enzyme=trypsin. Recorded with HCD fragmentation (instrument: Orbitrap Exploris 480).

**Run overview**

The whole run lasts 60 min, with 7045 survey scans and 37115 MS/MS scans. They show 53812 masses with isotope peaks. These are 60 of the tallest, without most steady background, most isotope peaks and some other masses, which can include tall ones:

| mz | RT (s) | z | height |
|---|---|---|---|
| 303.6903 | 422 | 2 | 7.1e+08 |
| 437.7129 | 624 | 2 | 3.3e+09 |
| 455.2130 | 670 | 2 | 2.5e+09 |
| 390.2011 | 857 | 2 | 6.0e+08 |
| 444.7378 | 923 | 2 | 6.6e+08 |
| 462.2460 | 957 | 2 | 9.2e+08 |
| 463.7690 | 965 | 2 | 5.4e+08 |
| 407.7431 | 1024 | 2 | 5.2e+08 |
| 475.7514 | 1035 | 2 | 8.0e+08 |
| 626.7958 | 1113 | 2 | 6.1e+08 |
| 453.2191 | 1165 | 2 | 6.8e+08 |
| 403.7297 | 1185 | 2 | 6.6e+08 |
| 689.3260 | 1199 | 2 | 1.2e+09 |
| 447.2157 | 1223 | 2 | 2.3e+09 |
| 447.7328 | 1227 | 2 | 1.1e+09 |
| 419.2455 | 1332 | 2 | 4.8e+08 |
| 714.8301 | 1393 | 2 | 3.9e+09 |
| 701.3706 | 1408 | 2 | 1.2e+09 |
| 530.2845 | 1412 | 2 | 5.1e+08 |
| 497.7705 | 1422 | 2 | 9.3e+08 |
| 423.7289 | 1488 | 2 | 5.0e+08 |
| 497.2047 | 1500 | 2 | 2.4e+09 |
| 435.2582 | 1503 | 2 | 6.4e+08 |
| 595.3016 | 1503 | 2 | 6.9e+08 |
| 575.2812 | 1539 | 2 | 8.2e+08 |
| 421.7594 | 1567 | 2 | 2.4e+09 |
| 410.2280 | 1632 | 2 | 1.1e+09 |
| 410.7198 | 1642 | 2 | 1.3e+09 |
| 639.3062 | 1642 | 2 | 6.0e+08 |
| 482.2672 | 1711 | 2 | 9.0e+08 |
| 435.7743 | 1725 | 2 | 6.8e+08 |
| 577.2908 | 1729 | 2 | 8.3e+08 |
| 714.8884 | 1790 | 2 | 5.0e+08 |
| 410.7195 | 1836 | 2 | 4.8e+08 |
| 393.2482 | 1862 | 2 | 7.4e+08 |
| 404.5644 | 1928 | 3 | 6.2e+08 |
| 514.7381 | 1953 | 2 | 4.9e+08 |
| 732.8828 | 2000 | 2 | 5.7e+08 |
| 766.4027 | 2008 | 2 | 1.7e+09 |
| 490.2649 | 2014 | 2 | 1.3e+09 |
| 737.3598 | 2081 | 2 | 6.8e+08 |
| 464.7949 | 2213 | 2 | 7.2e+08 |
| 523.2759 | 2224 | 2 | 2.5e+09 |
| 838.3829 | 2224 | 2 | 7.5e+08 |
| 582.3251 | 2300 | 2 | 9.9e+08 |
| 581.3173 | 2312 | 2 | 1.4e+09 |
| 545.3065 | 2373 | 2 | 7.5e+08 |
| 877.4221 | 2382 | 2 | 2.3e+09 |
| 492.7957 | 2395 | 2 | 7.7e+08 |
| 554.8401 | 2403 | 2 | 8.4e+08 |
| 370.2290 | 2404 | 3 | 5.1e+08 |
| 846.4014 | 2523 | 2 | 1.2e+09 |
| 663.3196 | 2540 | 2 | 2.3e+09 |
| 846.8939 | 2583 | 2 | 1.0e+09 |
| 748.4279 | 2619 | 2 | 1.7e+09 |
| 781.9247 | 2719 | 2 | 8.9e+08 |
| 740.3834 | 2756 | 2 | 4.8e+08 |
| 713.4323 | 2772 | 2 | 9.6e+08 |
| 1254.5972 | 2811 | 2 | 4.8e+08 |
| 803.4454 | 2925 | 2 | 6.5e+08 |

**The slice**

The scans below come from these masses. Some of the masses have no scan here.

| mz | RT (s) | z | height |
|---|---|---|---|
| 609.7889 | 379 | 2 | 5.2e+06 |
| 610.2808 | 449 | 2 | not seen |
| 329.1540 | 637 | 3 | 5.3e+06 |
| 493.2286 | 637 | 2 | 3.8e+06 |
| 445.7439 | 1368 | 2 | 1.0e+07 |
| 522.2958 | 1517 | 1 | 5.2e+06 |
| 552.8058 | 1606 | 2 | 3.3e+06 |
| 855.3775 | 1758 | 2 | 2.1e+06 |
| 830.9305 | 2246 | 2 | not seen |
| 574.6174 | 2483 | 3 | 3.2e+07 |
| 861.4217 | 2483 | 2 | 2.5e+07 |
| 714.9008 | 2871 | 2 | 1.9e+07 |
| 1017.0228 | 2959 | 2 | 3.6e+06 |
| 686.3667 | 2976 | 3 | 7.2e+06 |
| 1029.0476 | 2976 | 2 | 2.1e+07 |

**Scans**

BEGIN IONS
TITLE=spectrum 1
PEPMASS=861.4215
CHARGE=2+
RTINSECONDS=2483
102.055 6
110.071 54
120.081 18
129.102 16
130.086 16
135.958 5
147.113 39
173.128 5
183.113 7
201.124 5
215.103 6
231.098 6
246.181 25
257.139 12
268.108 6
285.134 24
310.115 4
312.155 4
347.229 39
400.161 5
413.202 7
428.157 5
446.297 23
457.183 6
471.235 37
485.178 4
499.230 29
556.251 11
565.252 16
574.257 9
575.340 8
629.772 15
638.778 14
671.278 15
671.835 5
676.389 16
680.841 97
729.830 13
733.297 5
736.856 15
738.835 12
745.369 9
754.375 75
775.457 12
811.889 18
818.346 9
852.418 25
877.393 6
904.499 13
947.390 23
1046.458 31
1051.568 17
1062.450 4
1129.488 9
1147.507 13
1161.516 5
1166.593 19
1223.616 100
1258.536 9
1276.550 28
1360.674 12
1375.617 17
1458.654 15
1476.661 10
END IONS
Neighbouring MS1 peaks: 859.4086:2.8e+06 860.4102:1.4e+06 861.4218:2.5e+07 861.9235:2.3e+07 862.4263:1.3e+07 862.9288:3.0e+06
What each peak is:
147.113 → y1 +K
246.181 → y2 +V
347.229 → y3 +T
446.297 → y4 +V
575.340 → y5 +E
676.389 → y6 +T
775.457 → y7 +V
904.499 → y8 +E
1051.568 → y9 +F
1166.593 → y10 +D
1223.616 → y11 +G
1360.674 → y12 +H
680.841 → y12++
754.375 → y13++ +F
811.889 → y14++ +D
215.103 → b2 +VD
499.230 → b4 +FH
556.251 → b5 +G
671.278 → b6 +D
818.346 → b7 +F
947.390 → b8 +E
1046.458 → b9 +V
1147.507 → b10 +T
574.257 → b10++
1276.550 → b11 +E
638.778 → b11++
1375.617 → b12 +V
1476.661 → b13 +T
738.835 → b13++
129.102 → y1-H2O
130.086 → y1-NH3
671.835 → y12-H2O++
745.369 → y13-H2O++
1129.488 → b10-H2O
565.252 → b10-H2O++
1258.536 → b11-H2O
629.772 → b11-H2O++
1458.654 → b13-H2O
729.830 → b13-H2O++
471.235 → a4
852.418 → precursor-H2O++
173.128 → int(VT-CO)
183.113 → int(VT-H2O)
201.124 → int(VT)
231.098 → int(TE)
257.139 → int(FH-CO)
285.134 → int(FH)
310.115 → int(HGD)
400.161 → int(DFH)
457.183 → int(DFHG)
102.055 → imm. E
110.071 → imm. H
120.081 → imm. F
Match: VDFHGDFEVTEVTVK
Probability correct: 99%

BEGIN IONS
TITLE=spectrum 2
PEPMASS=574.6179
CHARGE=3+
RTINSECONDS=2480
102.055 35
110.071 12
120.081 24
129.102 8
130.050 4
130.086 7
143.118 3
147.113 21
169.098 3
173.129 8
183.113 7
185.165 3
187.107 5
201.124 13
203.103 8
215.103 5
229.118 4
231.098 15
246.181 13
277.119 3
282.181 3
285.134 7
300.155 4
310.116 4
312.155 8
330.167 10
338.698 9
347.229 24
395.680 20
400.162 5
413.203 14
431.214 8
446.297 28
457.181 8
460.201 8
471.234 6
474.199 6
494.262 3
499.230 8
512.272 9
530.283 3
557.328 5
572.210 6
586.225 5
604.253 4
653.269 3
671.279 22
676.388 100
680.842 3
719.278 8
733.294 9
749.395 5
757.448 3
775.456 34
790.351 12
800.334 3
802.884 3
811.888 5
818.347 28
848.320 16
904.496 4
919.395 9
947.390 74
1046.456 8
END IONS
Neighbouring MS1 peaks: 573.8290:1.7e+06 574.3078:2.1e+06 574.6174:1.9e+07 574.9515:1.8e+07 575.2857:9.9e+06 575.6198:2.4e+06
The same neutral mass as scan 1, in a different charge state and at about the same time. The peaks in common include scan 1's y2, y3, y4, y6, y7, y8, y12++ and y14++.
What each peak is:
147.113 → y1 +K
246.181 → y2 +V
347.229 → y3 +T
446.297 → y4 +V
676.388 → y6 +TE
338.698 → y6++
775.456 → y7 +V
904.496 → y8 +E
680.842 → y12++
811.888 → y14++ +DF
215.103 → b2 +VD
499.230 → b4 +FH
671.279 → b6 +GD
818.347 → b7 +F
947.390 → b8 +E
474.199 → b8++
1046.456 → b9 +V
129.102 → y1-H2O
130.086 → y1-NH3
557.328 → y5-H2O
757.448 → y7-H2O
802.884 → y14-H2O++
653.269 → b6-H2O
800.334 → b7-H2O
187.107 → a2
471.234 → a4
790.351 → a7
919.395 → a8
173.129 → int(VT-CO)
183.113 → int(VT-H2O)
201.124 → int(VT)
203.103 → int(TE-CO)
229.118 → int(EV)
231.098 → int(TE)
277.119 → int(FE)
285.134 → int(FH)
310.116 → int(HGD)
312.155 → int(EVT-H2O)
330.167 → int(EVT)
400.162 → int(DFH)
431.214 → int(TEVT)
457.181 → int(DFHG)
102.055 → imm. E
110.071 → imm. H
120.081 → imm. F
Match: VDFHGDFEVTEVTVK
Probability correct: 99%

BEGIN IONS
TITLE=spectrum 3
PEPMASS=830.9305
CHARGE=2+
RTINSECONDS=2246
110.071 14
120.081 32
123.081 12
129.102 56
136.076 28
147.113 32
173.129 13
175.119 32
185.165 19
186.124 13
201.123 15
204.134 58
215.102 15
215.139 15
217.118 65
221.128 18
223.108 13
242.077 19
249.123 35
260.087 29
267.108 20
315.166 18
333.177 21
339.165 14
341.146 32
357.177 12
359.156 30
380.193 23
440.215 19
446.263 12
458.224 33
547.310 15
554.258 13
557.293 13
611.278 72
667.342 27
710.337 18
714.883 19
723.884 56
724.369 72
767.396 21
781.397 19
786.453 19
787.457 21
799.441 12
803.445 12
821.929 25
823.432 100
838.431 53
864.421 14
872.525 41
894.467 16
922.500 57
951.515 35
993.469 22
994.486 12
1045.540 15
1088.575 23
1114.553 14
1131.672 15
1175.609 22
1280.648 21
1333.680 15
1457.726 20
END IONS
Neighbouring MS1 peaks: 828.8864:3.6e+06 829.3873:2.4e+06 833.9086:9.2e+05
What each peak is:
147.113 → y1 +K
204.134 → y2 +G
333.177 → y3 +E
446.263 → y4 +L
547.310 → y5 +T
767.396 → y7 +GY
838.431 → y8 +A
951.515 → y9 +I
1088.575 → y10 +H
1175.609 → y11 +S
1333.680 → y13 +GT
667.342 → y13++
723.884 → y14++ +I
781.397 → y15++ +D
215.102 → b2 +VD
823.432 → b8
894.467 → b9 +A
1114.553 → b11 +GY
1457.726 → b14 +TLE
129.102 → y1-H2O
186.124 → y2-H2O
315.166 → y3-H2O
714.883 → y14-H2O++
821.929 → precursor-H2O++
215.139 → int(TL)
110.071 → imm. H
136.076 → imm. Y
Match: VDIGTSHIAGYTLEGK
Probability correct: 99%

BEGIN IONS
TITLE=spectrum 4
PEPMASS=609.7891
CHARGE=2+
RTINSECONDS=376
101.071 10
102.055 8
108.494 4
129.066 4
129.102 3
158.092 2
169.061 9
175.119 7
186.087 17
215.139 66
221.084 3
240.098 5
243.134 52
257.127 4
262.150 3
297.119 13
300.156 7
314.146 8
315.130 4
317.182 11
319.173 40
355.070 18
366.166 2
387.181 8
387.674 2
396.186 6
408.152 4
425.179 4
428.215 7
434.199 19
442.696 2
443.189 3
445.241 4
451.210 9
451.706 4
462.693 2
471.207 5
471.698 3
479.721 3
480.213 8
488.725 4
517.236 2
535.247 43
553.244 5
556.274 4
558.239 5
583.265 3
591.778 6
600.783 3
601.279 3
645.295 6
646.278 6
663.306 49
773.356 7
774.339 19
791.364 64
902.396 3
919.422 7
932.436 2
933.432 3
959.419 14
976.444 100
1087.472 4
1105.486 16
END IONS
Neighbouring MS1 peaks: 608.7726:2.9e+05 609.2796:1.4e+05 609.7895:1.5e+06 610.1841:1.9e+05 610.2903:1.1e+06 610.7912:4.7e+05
What each peak is:
175.119 → y1 +R
262.150 → y2 +S
319.173 → y3 +G
434.199 → y4 +D
535.247 → y5 +T
663.306 → y6 +Q
791.364 → y7 +Q
396.186 → y7++
919.422 → y8 +Q
976.444 → y9 +G
488.725 → y9++
1105.486 → y10 +E
553.244 → y10++
243.134 → b2 +LE
300.156 → b3 +G
428.215 → b4 +Q
556.274 → b5 +Q
158.092 → y1-NH3
517.236 → y5-H2O
645.295 → y6-H2O
646.278 → y6-NH3
773.356 → y7-H2O
774.339 → y7-NH3
387.181 → y7-H2O++
387.674 → y7-NH3++
902.396 → y8-NH3
451.210 → y8-H2O++
451.706 → y8-NH3++
959.419 → y9-NH3
479.721 → y9-H2O++
480.213 → y9-NH3++
1087.472 → y10-H2O
215.139 → a2
600.783 → precursor-H2O++
601.279 → precursor-NH3++
186.087 → int(GQ)
257.127 → int(QQ)
297.119 → int(EGQ-H2O)
314.146 → int(GQQ)
315.130 → int(EGQ)
443.189 → int(EGQQ)
101.071 → imm. Q
102.055 → imm. E
Match: LEGQQQTDGSR
Probability correct: 99%

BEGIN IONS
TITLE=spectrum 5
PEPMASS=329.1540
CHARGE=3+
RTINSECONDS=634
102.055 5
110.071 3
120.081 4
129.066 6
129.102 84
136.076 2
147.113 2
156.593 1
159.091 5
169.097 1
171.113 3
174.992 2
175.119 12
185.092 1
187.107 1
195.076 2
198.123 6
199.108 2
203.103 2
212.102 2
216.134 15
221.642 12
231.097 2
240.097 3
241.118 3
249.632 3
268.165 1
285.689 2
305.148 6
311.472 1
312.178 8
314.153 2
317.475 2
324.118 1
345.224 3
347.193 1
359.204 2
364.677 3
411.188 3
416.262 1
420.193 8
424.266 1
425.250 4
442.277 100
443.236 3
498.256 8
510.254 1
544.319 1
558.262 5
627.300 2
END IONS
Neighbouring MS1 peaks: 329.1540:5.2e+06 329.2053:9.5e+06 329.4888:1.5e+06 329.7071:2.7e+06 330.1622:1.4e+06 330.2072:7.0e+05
What each peak is:
175.119 → y1 +R
312.178 → y2 +H
156.593 → y2++
498.256 → y3 +W
249.632 → y3++
627.300 → y4 +E
314.153 → y4++
364.677 → y5++ +T
241.118 → y3-NH3++
305.148 → y4-H2O++
420.193 → y6-NH3++
240.097 → b2-H2O
102.055 → a1
110.071 → imm. H
159.091 → imm. W
Match: EQTEWHR
Probability correct: 99%

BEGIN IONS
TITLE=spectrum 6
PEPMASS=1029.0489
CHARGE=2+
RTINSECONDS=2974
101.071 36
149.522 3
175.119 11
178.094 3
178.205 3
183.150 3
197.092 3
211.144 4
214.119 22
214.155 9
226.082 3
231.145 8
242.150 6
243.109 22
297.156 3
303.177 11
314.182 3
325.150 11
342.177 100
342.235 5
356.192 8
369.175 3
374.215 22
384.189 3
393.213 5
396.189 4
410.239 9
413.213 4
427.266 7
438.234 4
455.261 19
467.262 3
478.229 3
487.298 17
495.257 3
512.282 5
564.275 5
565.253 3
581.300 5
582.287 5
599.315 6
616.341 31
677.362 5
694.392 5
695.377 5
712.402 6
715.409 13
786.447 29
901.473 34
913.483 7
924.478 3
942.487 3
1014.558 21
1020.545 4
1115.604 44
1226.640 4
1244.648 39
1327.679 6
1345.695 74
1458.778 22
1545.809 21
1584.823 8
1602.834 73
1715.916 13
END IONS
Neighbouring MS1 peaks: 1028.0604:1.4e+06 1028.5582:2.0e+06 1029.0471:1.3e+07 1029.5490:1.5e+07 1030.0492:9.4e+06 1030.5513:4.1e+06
What each peak is:
175.119 → y1 +R
303.177 → y2 +Q
374.215 → y3 +A
487.298 → y4 +L
616.341 → y5 +E
715.409 → y6 +V
786.447 → y7 +A
901.473 → y8 +D
1014.558 → y9 +L
1115.604 → y10 +T
1244.648 → y11 +E
1345.695 → y12 +T
1458.778 → y13 +L
1545.809 → y14 +S
1602.834 → y15 +G
1715.916 → y16 +I
214.119 → b2 +VN
342.177 → b3 +Q
455.261 → b4 +I
512.282 → b5 +G
599.315 → b6 +S
712.402 → b7 +L
942.487 → b9 +TE
1226.640 → y11-H2O
1327.679 → y12-H2O
1584.823 → y15-H2O
913.483 → y17-H2O++
197.092 → b2-NH3
325.150 → b3-NH3
438.234 → b4-NH3
495.257 → b5-NH3
581.300 → b6-H2O
582.287 → b6-NH3
694.392 → b7-H2O
695.377 → b7-NH3
924.478 → b9-H2O
314.182 → a3
427.266 → a4
214.155 → int(QI-CO)
242.150 → int(QI)
243.109 → int(NQ)
356.192 → int(NQI)
413.213 → int(NQIG)
101.071 → imm. Q
Match: VNQIGSLTETLDAVELAQR
Probability correct: 99%

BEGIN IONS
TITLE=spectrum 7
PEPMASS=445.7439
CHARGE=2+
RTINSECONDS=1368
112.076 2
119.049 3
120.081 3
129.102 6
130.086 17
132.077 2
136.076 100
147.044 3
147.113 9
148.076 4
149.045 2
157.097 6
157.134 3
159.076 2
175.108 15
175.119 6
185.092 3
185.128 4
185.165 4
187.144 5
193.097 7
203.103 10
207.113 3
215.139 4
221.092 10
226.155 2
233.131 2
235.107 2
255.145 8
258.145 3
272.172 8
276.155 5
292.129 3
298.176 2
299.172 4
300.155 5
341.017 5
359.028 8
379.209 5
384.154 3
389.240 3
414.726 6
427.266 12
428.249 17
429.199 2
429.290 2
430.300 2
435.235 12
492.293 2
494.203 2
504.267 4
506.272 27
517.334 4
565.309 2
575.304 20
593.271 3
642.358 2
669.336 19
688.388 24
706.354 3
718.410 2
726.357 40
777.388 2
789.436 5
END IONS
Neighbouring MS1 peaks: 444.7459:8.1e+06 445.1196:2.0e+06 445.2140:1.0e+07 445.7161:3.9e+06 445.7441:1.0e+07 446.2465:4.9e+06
What each peak is:
147.113 → y1 +K
276.155 → y2 +E
389.240 → y3 +I
504.267 → y4 +D
575.304 → y5 +A
688.388 → y6 +I
789.436 → y7 +T
203.103 → b2 +TT
129.102 → y1-H2O
130.086 → y1-NH3
258.145 → y2-H2O
185.092 → b2-H2O
298.176 → b3-H2O
175.108 → a2
300.155 → int(IAD)
429.199 → int(ADIE)
Match: TTIADIEK
Probability correct: 99%

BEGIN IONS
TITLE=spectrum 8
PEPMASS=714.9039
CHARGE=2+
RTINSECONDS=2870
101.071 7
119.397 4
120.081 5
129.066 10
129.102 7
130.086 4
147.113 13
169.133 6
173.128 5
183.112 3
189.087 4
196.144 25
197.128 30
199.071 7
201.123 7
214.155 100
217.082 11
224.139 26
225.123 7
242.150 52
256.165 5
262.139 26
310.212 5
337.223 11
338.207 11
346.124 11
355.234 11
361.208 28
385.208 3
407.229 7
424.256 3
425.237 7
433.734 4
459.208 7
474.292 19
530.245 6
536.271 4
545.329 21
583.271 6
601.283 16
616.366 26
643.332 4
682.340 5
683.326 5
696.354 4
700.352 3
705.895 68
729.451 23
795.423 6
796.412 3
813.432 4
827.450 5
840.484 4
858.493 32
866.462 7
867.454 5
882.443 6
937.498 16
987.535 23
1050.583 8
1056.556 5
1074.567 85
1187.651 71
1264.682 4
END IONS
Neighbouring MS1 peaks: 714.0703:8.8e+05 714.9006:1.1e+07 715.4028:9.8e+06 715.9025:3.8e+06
What each peak is:
147.113 → y1 +K
262.139 → y2 +D
361.208 → y3 +V
474.292 → y4 +I
545.329 → y5 +A
616.366 → y6 +A
729.451 → y7 +L
858.493 → y8 +E
987.535 → y9 +E
1074.567 → y10 +S
1187.651 → y11 +I
242.150 → b2 +QI
355.234 → b3 +I
700.352 → b6 +SEE
813.432 → b7 +L
129.102 → y1-H2O
130.086 → y1-NH3
840.484 → y8-H2O
1056.556 → y10-H2O
224.139 → b2-H2O
225.123 → b2-NH3
337.223 → b3-H2O
338.207 → b3-NH3
424.256 → b4-H2O
425.237 → b4-NH3
682.340 → b6-H2O
683.326 → b6-NH3
795.423 → b7-H2O
796.412 → b7-NH3
866.462 → b8-H2O
937.498 → b9-H2O
1050.583 → b10-H2O
1264.682 → b12-H2O
101.071 → a1
214.155 → a2
705.895 → precursor-H2O++
173.128 → int(IS-CO)
183.112 → int(IS-H2O)
189.087 → int(SE-CO)
199.071 → int(SE-H2O)
201.123 → int(IS)
217.082 → int(SE)
256.165 → int(LAA)
346.124 → int(SEE)
385.208 → int(ELAA)
459.208 → int(ISEE)
Match: QIISEELAAIVDK
Probability correct: 99%

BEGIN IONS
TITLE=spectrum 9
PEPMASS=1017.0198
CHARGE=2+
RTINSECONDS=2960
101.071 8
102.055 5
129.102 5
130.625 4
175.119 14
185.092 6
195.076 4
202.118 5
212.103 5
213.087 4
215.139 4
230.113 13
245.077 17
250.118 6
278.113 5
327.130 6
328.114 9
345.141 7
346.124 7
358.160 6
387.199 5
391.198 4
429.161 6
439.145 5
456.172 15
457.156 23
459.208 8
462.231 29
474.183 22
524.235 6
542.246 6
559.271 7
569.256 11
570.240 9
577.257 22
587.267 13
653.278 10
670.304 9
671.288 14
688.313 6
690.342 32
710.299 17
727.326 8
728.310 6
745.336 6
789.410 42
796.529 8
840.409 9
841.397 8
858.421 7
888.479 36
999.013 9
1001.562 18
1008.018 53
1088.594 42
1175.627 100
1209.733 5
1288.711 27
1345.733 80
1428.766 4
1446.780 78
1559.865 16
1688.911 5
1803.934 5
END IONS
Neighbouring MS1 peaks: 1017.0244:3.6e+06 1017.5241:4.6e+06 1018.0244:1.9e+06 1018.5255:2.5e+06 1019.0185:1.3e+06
What each peak is:
175.119 → y1 +R
462.231 → y4 +SAE
577.257 → y5 +D
690.342 → y6 +L
789.410 → y7 +V
888.479 → y8 +V
1001.562 → y9 +L
1088.594 → y10 +S
1175.627 → y11 +S
1288.711 → y12 +L
1345.733 → y13 +G
1446.780 → y14 +T
1559.865 → y15 +L
1688.911 → y16 +E
1803.934 → y17 +D
230.113 → b2 +QT
345.141 → b3 +D
474.183 → b4 +E
587.267 → b5 +L
688.313 → b6 +T
745.336 → b7 +G
858.421 → b8 +L
1428.766 → y14-H2O
212.103 → b2-H2O
213.087 → b2-NH3
327.130 → b3-H2O
328.114 → b3-NH3
456.172 → b4-H2O
457.156 → b4-NH3
569.256 → b5-H2O
570.240 → b5-NH3
670.304 → b6-H2O
671.288 → b6-NH3
727.326 → b7-H2O
728.310 → b7-NH3
840.409 → b8-H2O
841.397 → b8-NH3
101.071 → a1
202.118 → a2
559.271 → a5
1008.018 → precursor-H2O++
215.139 → int(LT)
245.077 → int(DE)
346.124 → int(TDE)
358.160 → int(DEL)
459.208 → int(TDEL)
102.055 → imm. E
Match: QTDELTGLSSLVVLDSAER
Probability correct: 99%

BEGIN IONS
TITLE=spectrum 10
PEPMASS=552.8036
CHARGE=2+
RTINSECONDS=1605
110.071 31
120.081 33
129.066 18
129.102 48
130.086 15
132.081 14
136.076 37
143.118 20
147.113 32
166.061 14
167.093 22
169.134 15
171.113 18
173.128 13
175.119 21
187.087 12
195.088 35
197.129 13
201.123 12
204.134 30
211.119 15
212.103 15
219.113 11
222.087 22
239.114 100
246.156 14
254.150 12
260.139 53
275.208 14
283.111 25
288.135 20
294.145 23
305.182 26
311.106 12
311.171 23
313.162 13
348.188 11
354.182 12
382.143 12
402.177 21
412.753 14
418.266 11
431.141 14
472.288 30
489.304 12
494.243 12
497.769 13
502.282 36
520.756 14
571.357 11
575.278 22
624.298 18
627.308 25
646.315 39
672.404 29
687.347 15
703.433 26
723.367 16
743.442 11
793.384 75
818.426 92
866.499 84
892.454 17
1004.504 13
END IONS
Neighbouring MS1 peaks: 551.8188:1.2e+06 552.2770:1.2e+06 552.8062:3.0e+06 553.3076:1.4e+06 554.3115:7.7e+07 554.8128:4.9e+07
What each peak is:
147.113 → y1 +K
204.134 → y2 +G
305.182 → y3 +T
418.266 → y4 +L
489.304 → y5 +A
703.433 → y7 +TL
866.499 → y8 +Y
502.282 → y9++ +H
239.114 → b2 +TH
402.177 → b3 +Y
687.347 → b6 +TLA
129.102 → y1-H2O
130.086 → y1-NH3
211.119 → a2
110.071 → imm. H
136.076 → imm. Y
Match: THYTLALTGK
Probability correct: 99%
Apparently also in the isolation window: NPVFAEAEAR [z=2] - y1 175.119, b2 212.103, y2 246.156, b3 311.171, y5 575.278, y6 646.315, y7 793.384, y8 892.454

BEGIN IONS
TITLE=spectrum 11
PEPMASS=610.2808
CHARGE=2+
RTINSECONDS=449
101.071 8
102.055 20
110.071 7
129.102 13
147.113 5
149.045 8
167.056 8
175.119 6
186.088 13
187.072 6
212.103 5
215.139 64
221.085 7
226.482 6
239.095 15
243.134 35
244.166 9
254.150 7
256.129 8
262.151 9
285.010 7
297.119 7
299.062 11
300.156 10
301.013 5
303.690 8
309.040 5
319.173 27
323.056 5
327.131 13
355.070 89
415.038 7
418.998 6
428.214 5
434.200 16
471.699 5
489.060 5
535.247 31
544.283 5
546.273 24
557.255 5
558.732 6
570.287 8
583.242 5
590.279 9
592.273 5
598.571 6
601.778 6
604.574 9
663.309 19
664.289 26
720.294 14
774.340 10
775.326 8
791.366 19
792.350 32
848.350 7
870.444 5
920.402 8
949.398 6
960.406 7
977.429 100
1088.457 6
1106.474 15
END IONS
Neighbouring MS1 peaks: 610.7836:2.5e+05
Against scan 4, the neutral mass is about 0.98 Da heavier. Shared peaks include scan 4's b3, b4, y1, y2, y3, y4, y5 and y6. Shifted by that mass: that scan's b5 to 557.255, y7 to 792.350, y8 to 920.402, y9 to 977.429, y10 to 1106.474.
What each peak is:
175.119 → y1 +R
262.151 → y2 +S
319.173 → y3 +G
434.200 → y4 +D
535.247 → y5 +T
663.309 → y6 +Q
792.350 → y7 +Q(+0.98)
920.402 → y8 +Q
977.429 → y9 +G
1106.474 → y10 +E
243.134 → b2 +LE
300.156 → b3 +G
428.214 → b4 +Q
557.255 → b5 +Q(+0.98)
774.340 → y7-H2O
775.326 → y7-NH3
960.406 → y9-NH3
1088.457 → y10-H2O
215.139 → a2
186.088 → int(GQ)
187.072 → int(EG)
101.071 → imm. Q
102.055 → imm. E
Match: LEGQQ(+0.98)QTDGSR
Probability correct: 55%
Lower-ranked matches: LEGQQQ(+0.98)TDGSR (confidence 40%)
The peaks do not settle the modification site.

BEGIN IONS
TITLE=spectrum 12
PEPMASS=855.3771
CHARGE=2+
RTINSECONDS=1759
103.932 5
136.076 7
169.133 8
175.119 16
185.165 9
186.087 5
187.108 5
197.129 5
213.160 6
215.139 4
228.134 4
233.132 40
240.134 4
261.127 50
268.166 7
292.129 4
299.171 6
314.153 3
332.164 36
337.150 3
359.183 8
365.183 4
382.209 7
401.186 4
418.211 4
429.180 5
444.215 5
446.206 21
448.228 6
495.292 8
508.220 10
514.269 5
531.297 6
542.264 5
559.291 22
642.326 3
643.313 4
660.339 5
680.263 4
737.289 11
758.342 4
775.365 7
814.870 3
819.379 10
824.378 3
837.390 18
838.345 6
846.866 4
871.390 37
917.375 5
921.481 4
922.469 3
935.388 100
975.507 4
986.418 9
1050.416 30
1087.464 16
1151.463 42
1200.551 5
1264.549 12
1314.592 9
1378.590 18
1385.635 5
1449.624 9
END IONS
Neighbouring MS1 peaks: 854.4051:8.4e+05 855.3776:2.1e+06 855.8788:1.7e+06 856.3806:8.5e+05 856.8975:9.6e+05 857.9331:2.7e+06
What each peak is:
175.119 → y1 +R
508.220 → y4 +AM(+15.99)D
680.263 → y6 +GD
737.289 → y7 +G
935.388 → y9 +PT
1050.416 → y10 +D
1151.463 → y11 +T
1264.549 → y12 +L
1378.590 → y13 +N
1449.624 → y14 +A
261.127 → b2 +M(+15.99)L
332.164 → b3 +A
446.206 → b4 +N
559.291 → b5 +L
660.339 → b6 +T
775.365 → b7 +D
871.390 → y9-CH4SO
917.375 → y9-H2O
986.418 → y10-CH4SO
1087.464 → y11-CH4SO
1200.551 → y12-CH4SO
1314.592 → y13-CH4SO
1385.635 → y14-CH4SO
197.129 → b2-CH4SO
268.166 → b3-CH4SO
314.153 → b3-H2O
382.209 → b4-CH4SO
429.180 → b4-NH3
495.292 → b5-CH4SO
542.264 → b5-NH3
642.326 → b6-H2O
643.313 → b6-NH3
758.342 → b7-NH3
233.132 → a2
418.211 → a4
531.297 → a5
846.866 → precursor-NH3++
186.087 → int(AN)
215.139 → int(LT)
228.134 → int(NL)
299.171 → int(LAN)
Match: M(+15.99)LANLTDPTGGDAM(+15.99)DR
Probability correct: 99%

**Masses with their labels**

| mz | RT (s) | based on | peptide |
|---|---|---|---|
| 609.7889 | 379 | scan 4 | LEGQQQTDGSR |
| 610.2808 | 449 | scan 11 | LEGQQ(+0.98)QTDGSR (site uncertain) |
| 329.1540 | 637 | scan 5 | EQTEWHR |
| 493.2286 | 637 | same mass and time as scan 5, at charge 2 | EQTEWHR |
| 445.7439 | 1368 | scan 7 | TTIADIEK |
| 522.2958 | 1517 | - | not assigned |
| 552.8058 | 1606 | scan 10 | THYTLALTGK |
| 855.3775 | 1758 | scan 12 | M(+15.99)LANLTDPTGGDAM(+15.99)DR |
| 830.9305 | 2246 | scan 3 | VDIGTSHIAGYTLEGK |
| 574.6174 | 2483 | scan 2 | VDFHGDFEVTEVTVK |
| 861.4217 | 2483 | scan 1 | VDFHGDFEVTEVTVK |
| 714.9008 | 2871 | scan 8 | QIISEELAAIVDK |
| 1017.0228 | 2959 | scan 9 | QTDELTGLSSLVVLDSAER |
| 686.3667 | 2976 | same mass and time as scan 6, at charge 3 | VNQIGSLTETLDAVELAQR |
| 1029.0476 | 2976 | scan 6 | VNQIGSLTETLDAVELAQR |